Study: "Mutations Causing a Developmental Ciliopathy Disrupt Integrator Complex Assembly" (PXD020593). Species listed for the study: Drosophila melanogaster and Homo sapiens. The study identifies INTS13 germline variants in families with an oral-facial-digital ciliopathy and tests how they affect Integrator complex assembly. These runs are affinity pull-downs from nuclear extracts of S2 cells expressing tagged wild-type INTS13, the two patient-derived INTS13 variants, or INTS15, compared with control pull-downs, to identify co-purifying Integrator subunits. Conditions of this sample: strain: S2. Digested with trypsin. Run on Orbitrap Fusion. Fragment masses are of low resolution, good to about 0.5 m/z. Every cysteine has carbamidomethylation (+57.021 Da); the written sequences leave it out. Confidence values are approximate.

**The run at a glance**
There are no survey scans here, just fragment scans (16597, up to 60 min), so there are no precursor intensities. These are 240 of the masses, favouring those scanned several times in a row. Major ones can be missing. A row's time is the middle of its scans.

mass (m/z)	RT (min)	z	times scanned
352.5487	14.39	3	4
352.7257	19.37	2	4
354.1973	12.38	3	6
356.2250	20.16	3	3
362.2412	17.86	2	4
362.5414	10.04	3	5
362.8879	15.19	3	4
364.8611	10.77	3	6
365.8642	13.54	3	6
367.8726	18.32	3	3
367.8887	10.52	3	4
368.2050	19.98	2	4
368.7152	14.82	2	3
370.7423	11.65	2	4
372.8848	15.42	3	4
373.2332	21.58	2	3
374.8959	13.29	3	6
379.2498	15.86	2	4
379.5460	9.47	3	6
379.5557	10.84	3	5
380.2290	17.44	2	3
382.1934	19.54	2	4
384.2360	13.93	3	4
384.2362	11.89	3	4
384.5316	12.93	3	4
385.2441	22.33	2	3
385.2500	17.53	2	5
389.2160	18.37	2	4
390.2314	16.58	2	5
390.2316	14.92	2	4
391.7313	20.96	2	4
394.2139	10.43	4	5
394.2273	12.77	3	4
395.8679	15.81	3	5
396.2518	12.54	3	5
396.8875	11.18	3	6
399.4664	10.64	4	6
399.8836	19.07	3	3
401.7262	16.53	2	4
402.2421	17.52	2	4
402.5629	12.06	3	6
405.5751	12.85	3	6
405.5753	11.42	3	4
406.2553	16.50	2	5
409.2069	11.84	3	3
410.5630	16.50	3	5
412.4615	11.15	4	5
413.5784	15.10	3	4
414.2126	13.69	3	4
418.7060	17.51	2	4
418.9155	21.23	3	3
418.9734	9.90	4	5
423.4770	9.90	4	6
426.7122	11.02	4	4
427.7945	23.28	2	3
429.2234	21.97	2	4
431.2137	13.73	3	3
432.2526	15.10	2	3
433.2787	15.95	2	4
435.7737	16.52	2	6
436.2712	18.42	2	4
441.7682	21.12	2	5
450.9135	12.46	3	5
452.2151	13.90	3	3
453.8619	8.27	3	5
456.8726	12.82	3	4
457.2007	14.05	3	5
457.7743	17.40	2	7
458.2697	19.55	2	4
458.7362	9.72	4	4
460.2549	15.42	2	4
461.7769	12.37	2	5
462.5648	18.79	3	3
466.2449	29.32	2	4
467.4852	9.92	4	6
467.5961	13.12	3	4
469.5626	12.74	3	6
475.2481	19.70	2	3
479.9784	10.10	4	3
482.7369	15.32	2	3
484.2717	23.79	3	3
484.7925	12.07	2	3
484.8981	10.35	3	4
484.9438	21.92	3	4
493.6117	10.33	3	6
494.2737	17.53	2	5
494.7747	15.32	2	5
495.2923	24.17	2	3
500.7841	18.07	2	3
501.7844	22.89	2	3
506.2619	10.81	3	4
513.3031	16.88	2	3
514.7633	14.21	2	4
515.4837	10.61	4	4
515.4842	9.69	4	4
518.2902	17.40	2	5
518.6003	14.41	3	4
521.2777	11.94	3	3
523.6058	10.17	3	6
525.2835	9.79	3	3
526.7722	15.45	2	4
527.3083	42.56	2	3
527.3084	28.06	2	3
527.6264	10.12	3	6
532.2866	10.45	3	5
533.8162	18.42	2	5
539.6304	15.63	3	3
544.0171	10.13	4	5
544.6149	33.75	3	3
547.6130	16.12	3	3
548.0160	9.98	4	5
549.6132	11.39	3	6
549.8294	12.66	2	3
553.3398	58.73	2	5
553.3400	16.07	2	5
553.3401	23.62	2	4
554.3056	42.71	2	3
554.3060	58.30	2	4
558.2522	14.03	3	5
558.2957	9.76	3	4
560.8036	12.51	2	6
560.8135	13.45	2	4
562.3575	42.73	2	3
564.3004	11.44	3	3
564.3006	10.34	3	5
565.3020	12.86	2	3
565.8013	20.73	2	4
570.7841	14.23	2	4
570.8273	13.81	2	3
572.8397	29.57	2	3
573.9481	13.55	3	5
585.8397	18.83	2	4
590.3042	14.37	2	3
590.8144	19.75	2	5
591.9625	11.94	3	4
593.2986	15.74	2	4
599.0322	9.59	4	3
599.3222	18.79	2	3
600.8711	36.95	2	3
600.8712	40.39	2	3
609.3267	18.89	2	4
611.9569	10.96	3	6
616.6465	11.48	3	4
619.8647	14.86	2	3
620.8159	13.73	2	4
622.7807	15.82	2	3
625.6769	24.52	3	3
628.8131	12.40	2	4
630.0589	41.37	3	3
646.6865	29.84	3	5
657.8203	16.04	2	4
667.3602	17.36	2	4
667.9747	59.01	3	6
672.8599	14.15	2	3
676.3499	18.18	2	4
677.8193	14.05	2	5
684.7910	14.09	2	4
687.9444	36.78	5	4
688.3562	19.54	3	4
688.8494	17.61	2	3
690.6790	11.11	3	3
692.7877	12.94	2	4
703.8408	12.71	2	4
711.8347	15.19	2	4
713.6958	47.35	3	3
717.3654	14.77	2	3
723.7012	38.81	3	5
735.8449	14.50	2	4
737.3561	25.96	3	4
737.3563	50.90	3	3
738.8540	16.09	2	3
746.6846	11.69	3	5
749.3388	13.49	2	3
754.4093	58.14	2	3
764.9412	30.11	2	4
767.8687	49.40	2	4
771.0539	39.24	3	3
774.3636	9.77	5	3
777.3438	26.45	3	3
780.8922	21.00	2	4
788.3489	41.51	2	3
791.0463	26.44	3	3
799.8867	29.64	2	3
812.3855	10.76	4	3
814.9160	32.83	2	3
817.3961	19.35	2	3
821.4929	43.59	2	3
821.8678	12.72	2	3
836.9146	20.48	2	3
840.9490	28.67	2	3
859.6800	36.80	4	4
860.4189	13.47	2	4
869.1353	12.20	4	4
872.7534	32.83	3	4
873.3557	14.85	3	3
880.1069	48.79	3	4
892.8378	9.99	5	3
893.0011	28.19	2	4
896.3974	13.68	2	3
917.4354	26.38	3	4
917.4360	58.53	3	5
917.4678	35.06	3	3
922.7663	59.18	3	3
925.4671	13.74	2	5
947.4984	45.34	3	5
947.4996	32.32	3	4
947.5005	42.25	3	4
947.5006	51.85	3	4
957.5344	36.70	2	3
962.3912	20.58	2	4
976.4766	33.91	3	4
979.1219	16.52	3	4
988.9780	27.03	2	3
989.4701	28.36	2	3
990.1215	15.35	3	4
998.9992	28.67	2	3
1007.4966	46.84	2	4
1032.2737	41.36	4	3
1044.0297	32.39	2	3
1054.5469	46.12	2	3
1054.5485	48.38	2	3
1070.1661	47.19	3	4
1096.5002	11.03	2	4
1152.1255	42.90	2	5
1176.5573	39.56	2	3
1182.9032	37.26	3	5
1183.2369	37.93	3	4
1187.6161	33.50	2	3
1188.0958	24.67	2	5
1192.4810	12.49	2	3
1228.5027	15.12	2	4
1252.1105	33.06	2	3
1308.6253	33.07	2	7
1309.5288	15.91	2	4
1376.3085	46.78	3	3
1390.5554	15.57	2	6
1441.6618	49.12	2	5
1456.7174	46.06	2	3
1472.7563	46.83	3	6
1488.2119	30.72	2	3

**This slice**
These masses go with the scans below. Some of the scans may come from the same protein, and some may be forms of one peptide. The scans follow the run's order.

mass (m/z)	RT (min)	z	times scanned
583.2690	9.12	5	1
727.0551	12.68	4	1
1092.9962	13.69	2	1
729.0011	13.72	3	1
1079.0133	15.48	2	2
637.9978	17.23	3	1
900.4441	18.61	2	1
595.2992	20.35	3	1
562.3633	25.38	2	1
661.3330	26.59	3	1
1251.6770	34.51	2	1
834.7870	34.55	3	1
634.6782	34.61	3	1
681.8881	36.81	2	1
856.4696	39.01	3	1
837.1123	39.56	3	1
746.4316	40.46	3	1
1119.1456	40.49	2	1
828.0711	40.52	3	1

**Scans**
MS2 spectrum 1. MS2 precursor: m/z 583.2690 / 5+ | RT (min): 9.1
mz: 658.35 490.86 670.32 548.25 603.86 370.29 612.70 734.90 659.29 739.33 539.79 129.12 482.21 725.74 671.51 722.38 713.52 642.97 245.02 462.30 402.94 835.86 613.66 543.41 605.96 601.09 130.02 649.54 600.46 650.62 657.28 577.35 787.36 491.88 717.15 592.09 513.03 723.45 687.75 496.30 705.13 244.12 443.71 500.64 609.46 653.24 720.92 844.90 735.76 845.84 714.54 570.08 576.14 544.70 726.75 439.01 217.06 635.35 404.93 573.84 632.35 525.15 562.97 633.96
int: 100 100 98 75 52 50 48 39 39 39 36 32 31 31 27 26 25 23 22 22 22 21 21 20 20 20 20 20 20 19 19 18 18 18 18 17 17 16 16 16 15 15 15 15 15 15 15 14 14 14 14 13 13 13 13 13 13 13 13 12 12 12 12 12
Possible peptides:
1. ASEDKKPSENNDEEDEDGPSPNKRPK (confidence 99%)
Protein: GM15464p (CG30122-RB, C7LAA5)
Peak identities: 129.12: y1-H2O+ | 244.12: y2+ | 370.29: y6++ | 402.94: b4+ | 482.21: b13+++ | 490.86: y9++ | 548.25: y10++ | 612.70: y11++ | 658.35: b12++ | 670.32: y12++ | 734.90: y13++ | 739.33: y6+ | 787.36: b14++ | 844.90: b15++

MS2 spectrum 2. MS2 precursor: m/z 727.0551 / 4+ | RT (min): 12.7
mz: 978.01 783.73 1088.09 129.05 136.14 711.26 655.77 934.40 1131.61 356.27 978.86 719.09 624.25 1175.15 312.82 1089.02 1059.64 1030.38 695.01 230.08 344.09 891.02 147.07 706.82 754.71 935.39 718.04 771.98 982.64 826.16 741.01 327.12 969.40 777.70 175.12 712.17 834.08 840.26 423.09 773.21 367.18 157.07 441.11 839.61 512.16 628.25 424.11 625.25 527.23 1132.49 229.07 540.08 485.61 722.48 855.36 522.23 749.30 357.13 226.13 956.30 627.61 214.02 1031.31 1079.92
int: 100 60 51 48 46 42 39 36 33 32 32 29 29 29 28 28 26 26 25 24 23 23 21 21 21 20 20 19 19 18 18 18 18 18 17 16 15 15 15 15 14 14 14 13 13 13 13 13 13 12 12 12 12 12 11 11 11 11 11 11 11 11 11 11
Possible peptides:
1. GGNDGGVSSGYSSNYRDNYEDSPSHQR (confidence 99%)
Protein: Eukaryotic translation initiation factor 4 gamma 2 (dNAT1, Q5KTT4)
Peak identities: 136.14: imm. Y | 157.07: y1-H2O+ | 175.12: y1+ | 229.07: b3+ | 312.82: y5++ | 327.12: b4-NH3+ | 344.09: b4+ | 356.27: y6++ | 423.09: y3-NH3+ | 441.11: b6-NH3+ | 527.23: y4+ | 540.08: b7-NH3+ | 624.25: y5+ | 625.25: y5+ 13C | 706.82: y17+++ | 711.26: y6+ | 712.17: y6+ 13C | 754.71: y19+++ | 783.73: y20+++ | 826.16: y7+ | 834.08: y13++ | 891.02: y14++ | 934.40: y15++ | 978.01: y16++ | 1059.64: y17++ | 1088.09: y18++ | 1131.61: y19++ | 1175.15: y20++

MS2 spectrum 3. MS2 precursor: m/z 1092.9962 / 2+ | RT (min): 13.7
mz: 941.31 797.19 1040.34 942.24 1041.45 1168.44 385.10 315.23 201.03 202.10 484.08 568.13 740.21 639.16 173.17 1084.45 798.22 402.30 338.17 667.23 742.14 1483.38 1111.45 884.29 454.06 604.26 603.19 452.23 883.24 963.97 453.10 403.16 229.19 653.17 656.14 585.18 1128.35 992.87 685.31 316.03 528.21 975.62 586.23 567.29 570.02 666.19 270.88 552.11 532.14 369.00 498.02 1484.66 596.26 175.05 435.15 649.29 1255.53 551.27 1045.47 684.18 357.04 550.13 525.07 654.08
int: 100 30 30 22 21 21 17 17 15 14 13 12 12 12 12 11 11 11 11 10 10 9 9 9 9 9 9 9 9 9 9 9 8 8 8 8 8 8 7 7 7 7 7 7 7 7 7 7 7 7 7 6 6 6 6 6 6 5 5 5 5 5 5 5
Possible peptides:
1. SINSNSVGGGGSGAVGSGSGGSNYR (confidence 99%)
Protein: Eukaryotic translation initiation factor 4 gamma 2 (dNAT1, Q5KTT4)
Peak identities: 173.17: a2+ | 175.05: y1+ | 201.03: b2+ | 315.23: b3+ | 338.17: y2+ | 385.10: b4-NH3+ | 402.30: b4+ | 435.15: y3-NH3+ | 452.23: y3+ | 498.02: b5-H2O+ | 585.18: b6-H2O+ | 596.26: y5+ | 603.19: b6+ | 653.17: y6+ | 684.18: b7-H2O+ | 740.21: y7+ | 742.14: b8-NH3+ or y18++ | 797.19: y8+ | 884.29: y9+ | 941.31: y10+ | 942.24: y10+ 13C | 992.87: y23++ | 1040.34: y11+ | 1041.45: y11+ 13C | 1111.45: y12+ | 1128.35: b14-NH3+ | 1168.44: y13+ | 1255.53: y14+

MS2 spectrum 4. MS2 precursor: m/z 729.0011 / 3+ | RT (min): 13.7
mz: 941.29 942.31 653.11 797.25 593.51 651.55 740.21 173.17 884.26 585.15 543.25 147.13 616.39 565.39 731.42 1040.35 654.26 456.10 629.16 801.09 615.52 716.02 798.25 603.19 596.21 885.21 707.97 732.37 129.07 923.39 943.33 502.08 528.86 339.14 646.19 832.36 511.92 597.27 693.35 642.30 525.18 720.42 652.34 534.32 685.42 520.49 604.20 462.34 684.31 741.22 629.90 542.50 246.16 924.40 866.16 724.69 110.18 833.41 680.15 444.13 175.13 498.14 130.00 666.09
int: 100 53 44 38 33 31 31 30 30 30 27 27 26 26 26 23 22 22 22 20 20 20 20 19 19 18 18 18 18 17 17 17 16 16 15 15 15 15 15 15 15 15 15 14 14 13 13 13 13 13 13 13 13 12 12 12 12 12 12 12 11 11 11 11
The same neutral mass as scan 3, in a different charge state and at about the same time. Recurring here: scan 3's y1+, y5+, y6+, y7+, y8+, y9+, y10+ and y11+.
Possible peptides:
1. SINSNSVGGGGSGAVGSGSGGSNYR (confidence 90%)
Protein: Eukaryotic translation initiation factor 4 gamma 2 (dNAT1, Q5KTT4)
Peak identities: 175.13: y1+ | 498.14: b5-H2O+ | 585.15: b6-H2O+ or y13++ | 596.21: y5+ | 603.19: b6+ | 642.30: b16-H2O++ | 651.55: b16++ | 653.11: y6+ | 654.26: y6+ 13C | 685.42: y16++ | 740.21: y7+ | 797.25: y8+ | 884.26: y9+ | 885.21: y9+ 13C | 941.29: y10+ | 942.31: y10+ 13C | 1040.35: y11+

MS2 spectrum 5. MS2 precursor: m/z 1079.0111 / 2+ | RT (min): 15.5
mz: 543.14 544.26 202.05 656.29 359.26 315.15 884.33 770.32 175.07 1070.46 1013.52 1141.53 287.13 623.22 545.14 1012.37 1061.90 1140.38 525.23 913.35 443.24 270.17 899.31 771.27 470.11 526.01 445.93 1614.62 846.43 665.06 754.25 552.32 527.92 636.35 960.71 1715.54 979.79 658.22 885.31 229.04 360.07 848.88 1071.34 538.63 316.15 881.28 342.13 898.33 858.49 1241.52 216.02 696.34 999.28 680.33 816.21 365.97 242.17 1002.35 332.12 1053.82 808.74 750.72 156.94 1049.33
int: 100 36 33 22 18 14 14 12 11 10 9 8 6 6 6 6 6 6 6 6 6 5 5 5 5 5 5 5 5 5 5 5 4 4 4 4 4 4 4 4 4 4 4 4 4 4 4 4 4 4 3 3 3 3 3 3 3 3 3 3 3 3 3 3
Possible peptides:
1. SNIQTNEETQQNNLPSPSR (confidence 99%)
Protein: Cell division control protein (cdc6, Q06K04)
Peak identities: 175.07: y1+ | 202.05: b2+ | 287.13: a3+ | 315.15: b3+ | 342.13: y3-NH3+ | 359.26: y3+ | 360.07: y3+ 13C | 443.24: b4+ | 525.23: y5-H2O+ | 543.14: y5+ | 656.29: y6+ | 658.22: b6+ | 770.32: y7+ or b7-NH3+ | 884.33: y8+ | 885.31: y8+ 13C | 898.33: b8-H2O+ | 899.31: b8-NH3+ | 999.28: b9-H2O+ | 1012.37: y9+ | 1140.38: y10+ | 1241.52: y11+ | 1614.62: b14+

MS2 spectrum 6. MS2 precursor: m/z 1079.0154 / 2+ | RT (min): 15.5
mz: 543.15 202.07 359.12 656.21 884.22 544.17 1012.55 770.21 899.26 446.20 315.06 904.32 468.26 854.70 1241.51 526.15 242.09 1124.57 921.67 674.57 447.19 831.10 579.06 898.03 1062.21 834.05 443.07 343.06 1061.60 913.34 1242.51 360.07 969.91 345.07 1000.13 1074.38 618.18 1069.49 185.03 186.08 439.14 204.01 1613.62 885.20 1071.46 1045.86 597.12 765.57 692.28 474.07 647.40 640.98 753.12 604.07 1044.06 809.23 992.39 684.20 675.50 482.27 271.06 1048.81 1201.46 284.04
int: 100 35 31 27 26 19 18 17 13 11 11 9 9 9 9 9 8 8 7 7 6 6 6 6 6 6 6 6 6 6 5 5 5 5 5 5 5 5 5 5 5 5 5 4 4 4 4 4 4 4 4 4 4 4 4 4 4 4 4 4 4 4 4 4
Same precursor as scan 5 and at about the same time. Recurring here: scan 5's b3+, b4+, y3+, y5+, y6+, y8+, y9+ and y11+.
Possible peptides:
1. SNIQTNEETQQNNLPSPSR (confidence 99%)
Protein: Cell division control protein (cdc6, Q06K04)
Peak identities: 185.03: b2-NH3+ | 202.07: b2+ | 315.06: b3+ | 359.12: y3+ | 360.07: y3+ 13C | 443.07: b4+ | 446.20: y4+ | 526.15: b5-H2O+ or y5-NH3+ | 543.15: y5+ | 656.21: y6+ | 770.21: b7-NH3+ or y7+ | 884.22: y8+ | 885.20: y8+ 13C | 899.26: b8-NH3+ | 1012.55: y9+ | 1241.51: y11+ | 1242.51: y11+ 13C | 1613.62: y14+

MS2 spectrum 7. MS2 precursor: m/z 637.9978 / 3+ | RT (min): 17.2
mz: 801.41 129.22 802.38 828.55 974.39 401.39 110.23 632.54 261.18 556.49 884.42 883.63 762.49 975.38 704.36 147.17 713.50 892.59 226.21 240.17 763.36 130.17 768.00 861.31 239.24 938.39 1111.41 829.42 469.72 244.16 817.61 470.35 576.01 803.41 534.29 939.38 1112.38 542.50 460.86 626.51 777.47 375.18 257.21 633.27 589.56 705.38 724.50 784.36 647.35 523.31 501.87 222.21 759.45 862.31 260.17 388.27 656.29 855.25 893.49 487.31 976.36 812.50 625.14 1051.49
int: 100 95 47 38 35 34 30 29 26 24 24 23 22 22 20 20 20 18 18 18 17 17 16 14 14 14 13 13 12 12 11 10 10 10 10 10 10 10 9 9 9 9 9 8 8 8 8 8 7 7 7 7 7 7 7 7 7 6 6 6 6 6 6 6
Possible peptides:
1. KQMVCDVLHPGLSSVNK (confidence 99%)
Protein: 40S ribosomal protein S24 (RpS24, Q9W229)
Peak identities: 110.23: imm. H | 129.22: b2++ | 147.17: y1+ | 239.24: b2-H2O+ | 240.17: b2-NH3+ | 244.16: b4++ or y2-NH3+ | 257.21: b2+ | 261.18: y2+ | 388.27: b3+ | 401.39: y8++ | 469.72: y9++ | 487.31: b4+ | 534.29: y5+ | 556.49: b9++ | 576.01: y11++ | 589.56: b16+++ or y16-H2O+++ | 633.27: y12++ or b11++ | 704.36: y7+ | 705.38: y7+ 13C | 713.50: y13++ | 724.50: b13-H2O++ | 762.49: b6+ | 768.00: b14-H2O++ | 784.36: y8-NH3+ | 801.41: y8+ | 802.38: y8+ 13C | 817.61: b15-H2O++ | 828.55: y15++ | 861.31: b7+ | 862.31: b7+ 13C | 883.63: b16++ or y16-H2O++ | 892.59: y16++ | 938.39: y9+ | 939.38: y9+ 13C | 974.39: b8+ | 975.38: b8+ 13C | 1051.49: y10+ | 1111.41: b9+ | 1112.38: b9+ 13C

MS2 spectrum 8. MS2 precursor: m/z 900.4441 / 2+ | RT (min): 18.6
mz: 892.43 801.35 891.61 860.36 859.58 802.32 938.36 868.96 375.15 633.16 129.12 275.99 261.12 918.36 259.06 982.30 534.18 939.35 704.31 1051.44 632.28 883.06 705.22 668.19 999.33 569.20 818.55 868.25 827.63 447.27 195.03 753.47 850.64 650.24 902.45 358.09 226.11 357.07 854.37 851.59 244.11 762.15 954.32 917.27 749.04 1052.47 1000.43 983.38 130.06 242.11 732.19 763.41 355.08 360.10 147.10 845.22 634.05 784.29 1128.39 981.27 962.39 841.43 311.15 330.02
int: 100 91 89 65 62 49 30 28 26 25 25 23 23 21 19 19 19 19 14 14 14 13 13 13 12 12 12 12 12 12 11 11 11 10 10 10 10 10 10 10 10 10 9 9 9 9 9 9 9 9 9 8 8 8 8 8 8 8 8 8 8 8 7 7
Compared with scan 7, the neutral mass is about 112.10 Da lighter. Shared peaks include scan 7's y1+, y2+, y5+, y7+, y8+, y9+ and y10+. Shifted by that mass: that scan's b3+ to 275.99 (b2+ here), b4+ to 375.15 (b3+ here), b6+ to 650.24 (b5+ here), b9+ to 999.33 (b8+ here).
Possible peptides:
1. QM(ox)VCDVLHPGLSSVNK (confidence 99%)
Protein: 40S ribosomal protein S24 (RpS24, Q9W229)
Peak identities: 147.10: y1+ | 259.06: b2-NH3+ | 261.12: y2+ | 275.99: b2+ | 357.07: b3-H2O+ | 358.09: b3-NH3+ | 360.10: y3+ | 375.15: b3+ | 447.27: y4+ | 534.18: y5+ | 633.16: b5-NH3+ | 634.05: b5-NH3+ 13C | 650.24: b5+ | 704.31: y7+ | 732.19: b6-NH3+ | 784.29: y8-NH3+ | 801.35: y8+ | 802.32: y8+ 13C | 845.22: b7-NH3+ | 891.61: precursor-H2O++ | 892.43: precursor-NH3++ | 938.36: y9+ | 939.35: y9+ 13C | 981.27: b8-H2O+ | 982.30: b8-NH3+ | 983.38: b8-NH3+ 13C | 999.33: b8+ | 1000.43: b8+ 13C | 1051.44: y10+ | 1052.47: y10+ 13C

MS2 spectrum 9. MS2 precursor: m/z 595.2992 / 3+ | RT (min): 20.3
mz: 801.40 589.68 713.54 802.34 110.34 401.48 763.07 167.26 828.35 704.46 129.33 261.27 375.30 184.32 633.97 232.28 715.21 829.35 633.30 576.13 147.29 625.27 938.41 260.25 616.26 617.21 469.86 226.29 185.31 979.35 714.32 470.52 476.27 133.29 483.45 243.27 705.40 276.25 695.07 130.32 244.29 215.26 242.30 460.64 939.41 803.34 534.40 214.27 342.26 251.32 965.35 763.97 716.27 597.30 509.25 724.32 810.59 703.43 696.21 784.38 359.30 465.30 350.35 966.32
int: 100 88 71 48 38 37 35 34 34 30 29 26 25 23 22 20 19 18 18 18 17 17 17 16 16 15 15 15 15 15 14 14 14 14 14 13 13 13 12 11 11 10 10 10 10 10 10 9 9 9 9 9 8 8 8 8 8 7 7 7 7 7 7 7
Compared with scan 8, the neutral mass is about 16.00 Da lighter. The peaks in common include that scan's y1+, y2+, y5+, y7+, y8+ and y9+. Moved by the same mass: scan 8's b2+ to 260.25, b3+ to 359.30.
Possible peptides:
1. QMVCDVLHPGLSSVNK (confidence 99%)
Protein: 40S ribosomal protein S24 (RpS24, Q9W229)
Peak identities: 110.34: imm. H | 147.29: y1+ | 243.27: y2-H2O+ or b2-NH3+ | 260.25: b2+ | 261.27: y2+ | 342.26: y3-H2O+ or b3-NH3+ | 359.30: b3+ | 401.48: y8++ | 469.86: y9++ | 476.27: y13+++ | 483.45: b8-H2O++ | 509.25: y14+++ | 534.40: y5+ | 576.13: y11++ | 589.68: precursor-H2O+++ | 616.26: b5-H2O+ | 633.30: y12++ | 704.46: y7+ | 705.40: y7+ 13C | 713.54: y13++ | 763.07: y14++ | 784.38: y8-NH3+ | 801.40: y8+ | 802.34: y8+ 13C | 810.59: b15-H2O++ | 828.35: y15++ or b7-H2O+ | 938.41: y9+ | 939.41: y9+ 13C

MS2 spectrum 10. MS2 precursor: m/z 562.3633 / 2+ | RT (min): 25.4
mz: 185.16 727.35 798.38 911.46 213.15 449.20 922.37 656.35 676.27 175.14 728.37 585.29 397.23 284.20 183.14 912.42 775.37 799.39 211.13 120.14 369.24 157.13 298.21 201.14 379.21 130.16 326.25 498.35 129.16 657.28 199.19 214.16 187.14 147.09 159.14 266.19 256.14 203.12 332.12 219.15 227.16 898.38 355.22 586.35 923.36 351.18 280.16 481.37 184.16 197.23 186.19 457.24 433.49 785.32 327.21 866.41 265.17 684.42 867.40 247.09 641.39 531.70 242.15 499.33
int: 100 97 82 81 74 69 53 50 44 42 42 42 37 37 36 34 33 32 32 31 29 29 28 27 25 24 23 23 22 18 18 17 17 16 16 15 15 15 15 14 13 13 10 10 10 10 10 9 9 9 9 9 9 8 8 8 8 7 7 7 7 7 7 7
Possible peptides:
1. LVLAAASPLIR (confidence 99%)
Protein: Transcription factor Ken (ken, O77459)
Peak identities: 157.13: y1-H2O+ | 175.14: y1+ | 185.16: a2+ | 213.15: b2+ | 298.21: a3+ | 326.25: b3+ | 369.24: a4+ | 379.21: b4-H2O+ | 397.23: b4+ | 498.35: y4+ | 499.33: y4+ 13C | 585.29: y5+ | 586.35: y5+ 13C | 656.35: y6+ | 657.28: y6+ 13C | 727.35: y7+ | 728.37: y7+ 13C | 798.38: y8+ | 799.39: y8+ 13C | 911.46: y9+ | 912.42: y9+ 13C

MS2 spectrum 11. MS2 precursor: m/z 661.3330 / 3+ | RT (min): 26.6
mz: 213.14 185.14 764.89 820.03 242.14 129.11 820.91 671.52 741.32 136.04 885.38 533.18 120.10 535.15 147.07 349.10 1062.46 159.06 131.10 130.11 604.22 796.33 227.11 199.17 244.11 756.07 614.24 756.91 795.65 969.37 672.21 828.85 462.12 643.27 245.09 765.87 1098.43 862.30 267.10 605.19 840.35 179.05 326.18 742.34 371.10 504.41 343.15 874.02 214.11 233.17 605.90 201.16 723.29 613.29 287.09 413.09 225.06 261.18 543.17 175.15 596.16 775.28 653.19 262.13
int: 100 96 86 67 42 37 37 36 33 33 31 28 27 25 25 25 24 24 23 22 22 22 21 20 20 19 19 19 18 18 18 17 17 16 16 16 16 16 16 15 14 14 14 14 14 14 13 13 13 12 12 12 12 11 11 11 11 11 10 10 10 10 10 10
Possible peptides:
1. VLLQWDEEEVHAALSDK (confidence 99%)
Protein: Cell division control protein (cdc6, Q06K04)
Peak identities: 129.11: y1-H2O+ | 147.07: y1+ | 159.06: imm. W | 175.15: y3++ | 185.14: a2+ | 213.14: b2+ | 244.11: y2-H2O+ | 262.13: y2+ | 267.10: y5++ | 326.18: b3+ | 349.10: y3+ | 371.10: y7++ | 462.12: y4+ | 533.18: y5+ | 604.22: y6+ | 614.24: y11++ | 671.52: y12++ | 723.29: y7-H2O+ | 741.32: y7+ | 742.34: y7+ 13C | 764.89: y13++ | 820.03: y14-H2O++ | 828.85: y14++ | 840.35: y8+ | 885.38: y15++ | 969.37: y9+ | 1098.43: y10+

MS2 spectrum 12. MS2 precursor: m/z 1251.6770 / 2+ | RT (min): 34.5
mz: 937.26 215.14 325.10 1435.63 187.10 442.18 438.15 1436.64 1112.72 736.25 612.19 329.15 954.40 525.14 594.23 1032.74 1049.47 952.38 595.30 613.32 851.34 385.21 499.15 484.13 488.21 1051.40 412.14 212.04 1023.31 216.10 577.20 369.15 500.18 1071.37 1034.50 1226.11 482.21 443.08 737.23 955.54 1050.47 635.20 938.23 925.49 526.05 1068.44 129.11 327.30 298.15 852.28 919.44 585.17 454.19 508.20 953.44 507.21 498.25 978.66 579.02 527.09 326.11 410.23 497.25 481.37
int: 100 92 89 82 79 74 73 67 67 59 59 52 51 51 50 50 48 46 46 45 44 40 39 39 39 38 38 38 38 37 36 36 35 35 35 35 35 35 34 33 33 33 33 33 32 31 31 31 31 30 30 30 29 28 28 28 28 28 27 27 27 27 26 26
Possible peptides:
1. TLLNTSPNLLPITTATDTFNNLK (confidence 99%)
Protein: Eukaryotic translation initiation factor 4 gamma 2 (dNAT1, Q5KTT4)
Peak identities: 187.10: a2+ | 215.14: b2+ | 442.18: b4+ | 488.21: y4+ | 635.20: y5+ | 736.25: y6+ | 737.23: y6+ 13C | 851.34: y7+ | 852.28: y7+ 13C | 952.38: y8+ | 953.44: y8+ 13C | 954.40: b9+ | 955.54: b9+ 13C | 1023.31: y9+ | 1049.47: b10-H2O+ | 1050.47: b10-H2O+ 13C | 1435.63: y13+ | 1436.64: y13+ 13C

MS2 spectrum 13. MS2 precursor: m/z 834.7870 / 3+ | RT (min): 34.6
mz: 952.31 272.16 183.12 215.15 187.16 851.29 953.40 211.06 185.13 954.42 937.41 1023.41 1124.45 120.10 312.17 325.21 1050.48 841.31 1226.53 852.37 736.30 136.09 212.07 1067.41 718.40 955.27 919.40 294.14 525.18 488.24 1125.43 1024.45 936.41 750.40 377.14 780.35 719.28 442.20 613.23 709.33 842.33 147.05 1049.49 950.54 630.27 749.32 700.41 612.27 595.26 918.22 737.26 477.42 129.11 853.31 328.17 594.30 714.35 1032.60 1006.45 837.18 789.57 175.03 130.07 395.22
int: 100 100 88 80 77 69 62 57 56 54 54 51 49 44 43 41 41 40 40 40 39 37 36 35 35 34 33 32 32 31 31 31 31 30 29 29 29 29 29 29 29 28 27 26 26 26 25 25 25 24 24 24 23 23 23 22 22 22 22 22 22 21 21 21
Same neutral mass as scan 12, at another charge and at about the same time. Recurring here: scan 12's b2+, b4+, y4+, y6+, y7+, y8+ and y9+.
Possible peptides:
1. TLLNTSPNLLPITTATDTFNNLK (confidence 99%)
Protein: Eukaryotic translation initiation factor 4 gamma 2 (dNAT1, Q5KTT4)
Peak identities: 120.10: imm. F | 129.11: y1-H2O+ | 147.05: y1+ | 215.15: b2+ | 328.17: b3+ | 442.20: b4+ | 488.24: y4+ | 525.18: b5-H2O+ | 612.27: b6-H2O+ | 613.23: y11++ or b6-NH3+ | 630.27: b6+ | 709.33: b7-H2O+ or y13-H2O++ | 718.40: y13++ | 736.30: y6+ | 737.26: y6+ 13C | 841.31: b8+ | 851.29: y7+ | 852.37: y7+ 13C | 937.41: y17++ or b9-NH3+ | 952.31: y8+ | 953.40: y8+ 13C | 1006.45: y9-NH3+ | 1023.41: y9+ | 1024.45: y9+ 13C | 1049.49: b10-H2O+ | 1050.48: b10-NH3+ | 1067.41: b10+ | 1124.45: y10+ | 1125.43: y10+ 13C

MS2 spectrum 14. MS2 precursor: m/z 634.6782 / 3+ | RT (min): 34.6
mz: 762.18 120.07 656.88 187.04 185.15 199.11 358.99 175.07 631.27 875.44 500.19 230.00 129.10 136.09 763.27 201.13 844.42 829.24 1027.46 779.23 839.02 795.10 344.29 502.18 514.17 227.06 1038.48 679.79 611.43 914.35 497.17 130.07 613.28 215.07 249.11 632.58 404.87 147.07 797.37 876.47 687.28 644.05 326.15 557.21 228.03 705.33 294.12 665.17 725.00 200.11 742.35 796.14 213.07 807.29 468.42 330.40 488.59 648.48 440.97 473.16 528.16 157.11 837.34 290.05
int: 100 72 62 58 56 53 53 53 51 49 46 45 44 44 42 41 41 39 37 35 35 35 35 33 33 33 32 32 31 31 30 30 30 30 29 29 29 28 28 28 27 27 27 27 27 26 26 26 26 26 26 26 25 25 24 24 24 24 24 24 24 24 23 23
Possible peptides:
1. ALKDVCINLLMEVLDR (confidence 99%)
Protein: Eukaryotic translation initiation factor 4 gamma 2 (dNAT1, Q5KTT4)
Peak identities: 157.11: a2+ or b3++ | 175.07: y1+ | 185.15: b2+ | 215.07: b4++ | 290.05: y2+ | 344.29: b6++ | 502.18: y4+ | 514.17: b9++ | 613.28: y5-H2O+ | 631.27: y5+ | 687.28: b6+ | 762.18: y6+ | 763.27: y6+ 13C | 807.29: b14++ | 875.44: y7+ | 876.47: y7+ 13C | 914.35: b8+ | 1027.46: b9+

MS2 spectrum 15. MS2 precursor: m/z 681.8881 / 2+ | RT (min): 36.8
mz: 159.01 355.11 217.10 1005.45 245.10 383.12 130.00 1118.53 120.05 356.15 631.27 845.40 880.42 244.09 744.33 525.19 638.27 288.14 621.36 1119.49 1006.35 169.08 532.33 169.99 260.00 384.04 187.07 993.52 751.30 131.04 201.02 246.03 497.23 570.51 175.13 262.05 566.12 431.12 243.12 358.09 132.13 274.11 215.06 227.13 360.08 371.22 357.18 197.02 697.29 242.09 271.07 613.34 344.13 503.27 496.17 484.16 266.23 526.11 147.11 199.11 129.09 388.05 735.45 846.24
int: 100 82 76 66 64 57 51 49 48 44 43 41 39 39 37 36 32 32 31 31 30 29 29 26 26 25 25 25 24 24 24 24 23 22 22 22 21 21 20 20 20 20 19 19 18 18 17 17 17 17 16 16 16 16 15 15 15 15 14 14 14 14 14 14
Possible peptides:
1. LMLCTLVLMLR (confidence 99%)
Protein: Cell division control protein (cdc6, Q06K04)
Peak identities: 175.13: y1+ | 217.10: a2+ | 245.10: b2+ | 271.07: y2-NH3+ | 288.14: y2+ | 358.09: b3+ | 503.27: y8++ | 532.33: y4+ | 631.27: y5+ | 744.33: y6+ | 845.40: y7+ | 846.24: y7+ 13C | 1005.45: y8+ | 1006.35: y8+ 13C | 1118.53: y9+ | 1119.49: y9+ 13C

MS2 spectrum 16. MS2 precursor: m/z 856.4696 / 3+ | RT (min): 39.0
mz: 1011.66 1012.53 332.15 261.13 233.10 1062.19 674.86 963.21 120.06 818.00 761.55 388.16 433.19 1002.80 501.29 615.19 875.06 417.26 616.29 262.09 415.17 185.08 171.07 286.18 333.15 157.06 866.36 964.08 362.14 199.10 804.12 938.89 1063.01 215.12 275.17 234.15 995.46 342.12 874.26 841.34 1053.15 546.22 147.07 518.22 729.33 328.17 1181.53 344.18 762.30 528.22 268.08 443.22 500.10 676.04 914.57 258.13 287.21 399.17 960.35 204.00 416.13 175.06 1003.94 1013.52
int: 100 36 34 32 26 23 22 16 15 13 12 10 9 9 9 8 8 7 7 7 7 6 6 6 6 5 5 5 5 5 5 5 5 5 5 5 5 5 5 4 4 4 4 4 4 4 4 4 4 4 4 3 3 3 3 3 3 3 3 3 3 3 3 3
Possible peptides:
1. FLAITPPFTGDILWEHLDILQK (confidence 99%)
Protein: ETS-like protein pointed (pnt, P51023)
Peak identities: 120.06: imm. F | 147.07: y1+ | 233.10: a2+ | 258.13: y2-NH3+ | 261.13: b2+ | 275.17: y2+ | 332.15: b3+ | 388.16: y3+ | 417.26: a4+ | 501.29: y4+ | 546.22: b5+ | 674.86: y17+++ | 729.33: y6+ | 914.57: y15++ | 963.21: y16++ | 995.46: y8+ | 1002.80: y17-H2O++ or y17-NH3++ | 1011.66: y17++ | 1062.19: y18++ | 1181.53: y9+

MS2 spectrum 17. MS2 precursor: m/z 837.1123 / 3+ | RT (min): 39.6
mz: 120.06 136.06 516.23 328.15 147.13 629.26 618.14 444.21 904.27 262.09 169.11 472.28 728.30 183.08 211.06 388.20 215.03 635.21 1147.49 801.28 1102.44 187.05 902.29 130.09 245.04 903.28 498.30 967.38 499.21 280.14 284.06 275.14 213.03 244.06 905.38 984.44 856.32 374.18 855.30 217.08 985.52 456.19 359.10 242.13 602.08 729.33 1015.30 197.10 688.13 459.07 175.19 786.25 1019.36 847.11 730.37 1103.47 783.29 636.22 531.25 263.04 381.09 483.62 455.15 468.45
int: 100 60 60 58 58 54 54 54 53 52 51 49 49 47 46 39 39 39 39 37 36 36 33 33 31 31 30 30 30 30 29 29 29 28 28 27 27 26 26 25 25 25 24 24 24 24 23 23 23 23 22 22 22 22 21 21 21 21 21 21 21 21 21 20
Possible peptides:
1. FNPIYPDPASLFYQQVLQLQK (confidence 99%)
Protein: Hematopoietically expressed homeobox (HHEX, Q9VDF0)
Peak identities: 120.06: imm. F | 136.06: imm. Y | 147.13: y1+ | 244.06: b2-H2O+ | 262.09: b2+ | 275.14: y2+ | 359.10: b3+ | 388.20: y3+ | 455.15: b4-NH3+ | 472.28: b4+ | 498.30: y4-H2O+ | 516.23: y4+ | 629.26: y5+ | 635.21: b5+ | 636.22: b5+ 13C | 728.30: y6+ | 729.33: y6+ 13C | 783.29: y13++ | 856.32: y7+ | 967.38: y8-NH3+ | 984.44: y8+ | 1015.30: b9+ | 1019.36: y17++ | 1102.44: b10+ | 1103.47: b10+ 13C | 1147.49: y9+

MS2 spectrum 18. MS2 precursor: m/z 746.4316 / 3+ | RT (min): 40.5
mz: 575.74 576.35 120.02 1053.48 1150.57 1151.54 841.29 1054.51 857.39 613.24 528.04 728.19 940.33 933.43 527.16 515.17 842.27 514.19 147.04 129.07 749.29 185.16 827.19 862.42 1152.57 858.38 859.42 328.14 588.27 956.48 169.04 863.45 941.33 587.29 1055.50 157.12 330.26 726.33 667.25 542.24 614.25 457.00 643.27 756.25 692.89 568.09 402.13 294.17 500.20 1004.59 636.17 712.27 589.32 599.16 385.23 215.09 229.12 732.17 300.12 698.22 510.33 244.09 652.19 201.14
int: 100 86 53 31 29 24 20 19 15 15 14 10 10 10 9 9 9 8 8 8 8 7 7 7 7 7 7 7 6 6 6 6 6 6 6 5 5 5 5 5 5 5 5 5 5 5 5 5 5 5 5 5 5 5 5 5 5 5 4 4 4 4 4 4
Possible peptides:
1. LAEAEVLDVFPPVTLQLLAAK (confidence 99%)
Protein: Cell division control protein (cdc6, Q06K04)
Peak identities: 120.02: imm. F | 129.07: y1-H2O+ | 147.04: y1+ | 402.13: y4+ | 514.19: b5+ | 515.17: y5+ | 527.16: y10++ | 575.74: y11++ | 613.24: b6+ | 614.25: b6+ 13C | 643.27: y6+ | 726.33: b7+ | 841.29: b8+ | 842.27: b8+ 13C | 857.39: y8+ | 858.38: y8+ 13C | 940.33: b9+ | 941.33: b9+ 13C | 956.48: y9+ | 1053.48: y10+ | 1054.51: y10+ 13C | 1150.57: y11+ | 1151.54: y11+ 13C

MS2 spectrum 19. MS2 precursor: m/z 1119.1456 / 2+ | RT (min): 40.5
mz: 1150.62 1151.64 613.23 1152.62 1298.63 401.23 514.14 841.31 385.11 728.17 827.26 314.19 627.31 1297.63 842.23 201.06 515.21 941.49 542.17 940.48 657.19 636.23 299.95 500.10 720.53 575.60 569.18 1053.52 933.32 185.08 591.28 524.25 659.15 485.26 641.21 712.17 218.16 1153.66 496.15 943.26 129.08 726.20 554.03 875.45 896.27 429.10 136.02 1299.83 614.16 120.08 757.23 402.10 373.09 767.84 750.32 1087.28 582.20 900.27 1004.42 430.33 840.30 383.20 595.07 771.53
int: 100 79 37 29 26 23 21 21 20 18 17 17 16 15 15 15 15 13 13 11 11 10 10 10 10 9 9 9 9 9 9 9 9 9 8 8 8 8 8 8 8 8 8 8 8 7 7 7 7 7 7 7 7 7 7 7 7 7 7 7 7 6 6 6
Same neutral mass as scan 18, at another charge and at about the same time. Shared peaks include scan 18's b5+, b6+, b7+, b8+, b9+, y10+ and y11+.
Possible peptides:
1. LAEAEVLDVFPPVTLQLLAAK (confidence 99%)
Protein: Cell division control protein (cdc6, Q06K04)
Peak identities: 120.08: imm. F | 129.08: y1-H2O+ | 185.08: b2+ | 201.06: y2-NH3+ | 218.16: y2+ | 314.19: b3+ | 385.11: b4+ | 496.15: b5-H2O+ | 514.14: b5+ | 613.23: b6+ | 614.16: b6+ 13C | 726.20: b7+ | 841.31: b8+ | 940.48: b9+ | 1053.52: y10+ | 1150.62: y11+ | 1151.64: y11+ 13C | 1297.63: y12+

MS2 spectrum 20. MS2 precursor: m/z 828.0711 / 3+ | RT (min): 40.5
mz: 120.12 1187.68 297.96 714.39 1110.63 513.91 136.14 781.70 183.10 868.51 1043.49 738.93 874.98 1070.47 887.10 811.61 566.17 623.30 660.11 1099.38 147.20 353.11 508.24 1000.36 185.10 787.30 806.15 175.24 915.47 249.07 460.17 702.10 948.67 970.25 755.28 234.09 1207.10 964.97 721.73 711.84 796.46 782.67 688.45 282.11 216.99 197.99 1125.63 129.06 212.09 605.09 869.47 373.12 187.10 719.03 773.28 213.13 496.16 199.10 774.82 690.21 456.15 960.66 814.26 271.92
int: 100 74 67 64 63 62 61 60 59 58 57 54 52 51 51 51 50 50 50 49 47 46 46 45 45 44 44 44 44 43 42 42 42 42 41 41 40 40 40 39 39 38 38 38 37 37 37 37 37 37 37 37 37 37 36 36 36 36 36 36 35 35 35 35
Possible peptides: no confident match

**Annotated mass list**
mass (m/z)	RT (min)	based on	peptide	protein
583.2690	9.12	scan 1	ASEDKKPSENNDEEDEDGPSPNKRPK	GM15464p (C7LAA5)
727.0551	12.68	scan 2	GGNDGGVSSGYSSNYRDNYEDSPSHQR	dNAT1
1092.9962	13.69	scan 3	SINSNSVGGGGSGAVGSGSGGSNYR	dNAT1
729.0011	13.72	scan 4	SINSNSVGGGGSGAVGSGSGGSNYR	dNAT1
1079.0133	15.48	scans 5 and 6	SNIQTNEETQQNNLPSPSR	cdc6
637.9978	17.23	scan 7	KQMVCDVLHPGLSSVNK	RpS24
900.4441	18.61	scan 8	QM(ox)VCDVLHPGLSSVNK	RpS24
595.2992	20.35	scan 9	QMVCDVLHPGLSSVNK	RpS24
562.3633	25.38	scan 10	LVLAAASPLIR	ken
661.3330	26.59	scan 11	VLLQWDEEEVHAALSDK	cdc6
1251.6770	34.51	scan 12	TLLNTSPNLLPITTATDTFNNLK	dNAT1
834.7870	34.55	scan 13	TLLNTSPNLLPITTATDTFNNLK	dNAT1
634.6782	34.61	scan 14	ALKDVCINLLMEVLDR	dNAT1
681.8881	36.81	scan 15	LMLCTLVLMLR	cdc6
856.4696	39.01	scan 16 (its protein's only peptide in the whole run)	FLAITPPFTGDILWEHLDILQK	pnt (rests on one peptide)
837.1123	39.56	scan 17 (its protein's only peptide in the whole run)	FNPIYPDPASLFYQQVLQLQK	HHEX (rests on one peptide)
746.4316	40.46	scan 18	LAEAEVLDVFPPVTLQLLAAK	cdc6
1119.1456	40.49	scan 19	LAEAEVLDVFPPVTLQLLAAK	cdc6
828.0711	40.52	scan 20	unknown	-

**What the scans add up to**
- Scans 2, 3, 4, 12, 13 and 14: 4 peptides of Eukaryotic translation initiation factor 4 gamma 2 (dNAT1, Q5KTT4). These scans cover residues 149-171, 327-351, 406-432 and 1199-1214 of its 1526 residues.
- Scans 5, 6, 11, 15, 18 and 19: 4 peptides of Cell division control protein (cdc6, Q06K04). These scans cover residues 231-249, 451-471, 562-572 and 631-647 of its 662 residues.
- Scans 7, 8 and 9: 2 peptides of 40S ribosomal protein S24 (RpS24, Q9W229). These scans cover residues 22-38 of its 131 residues.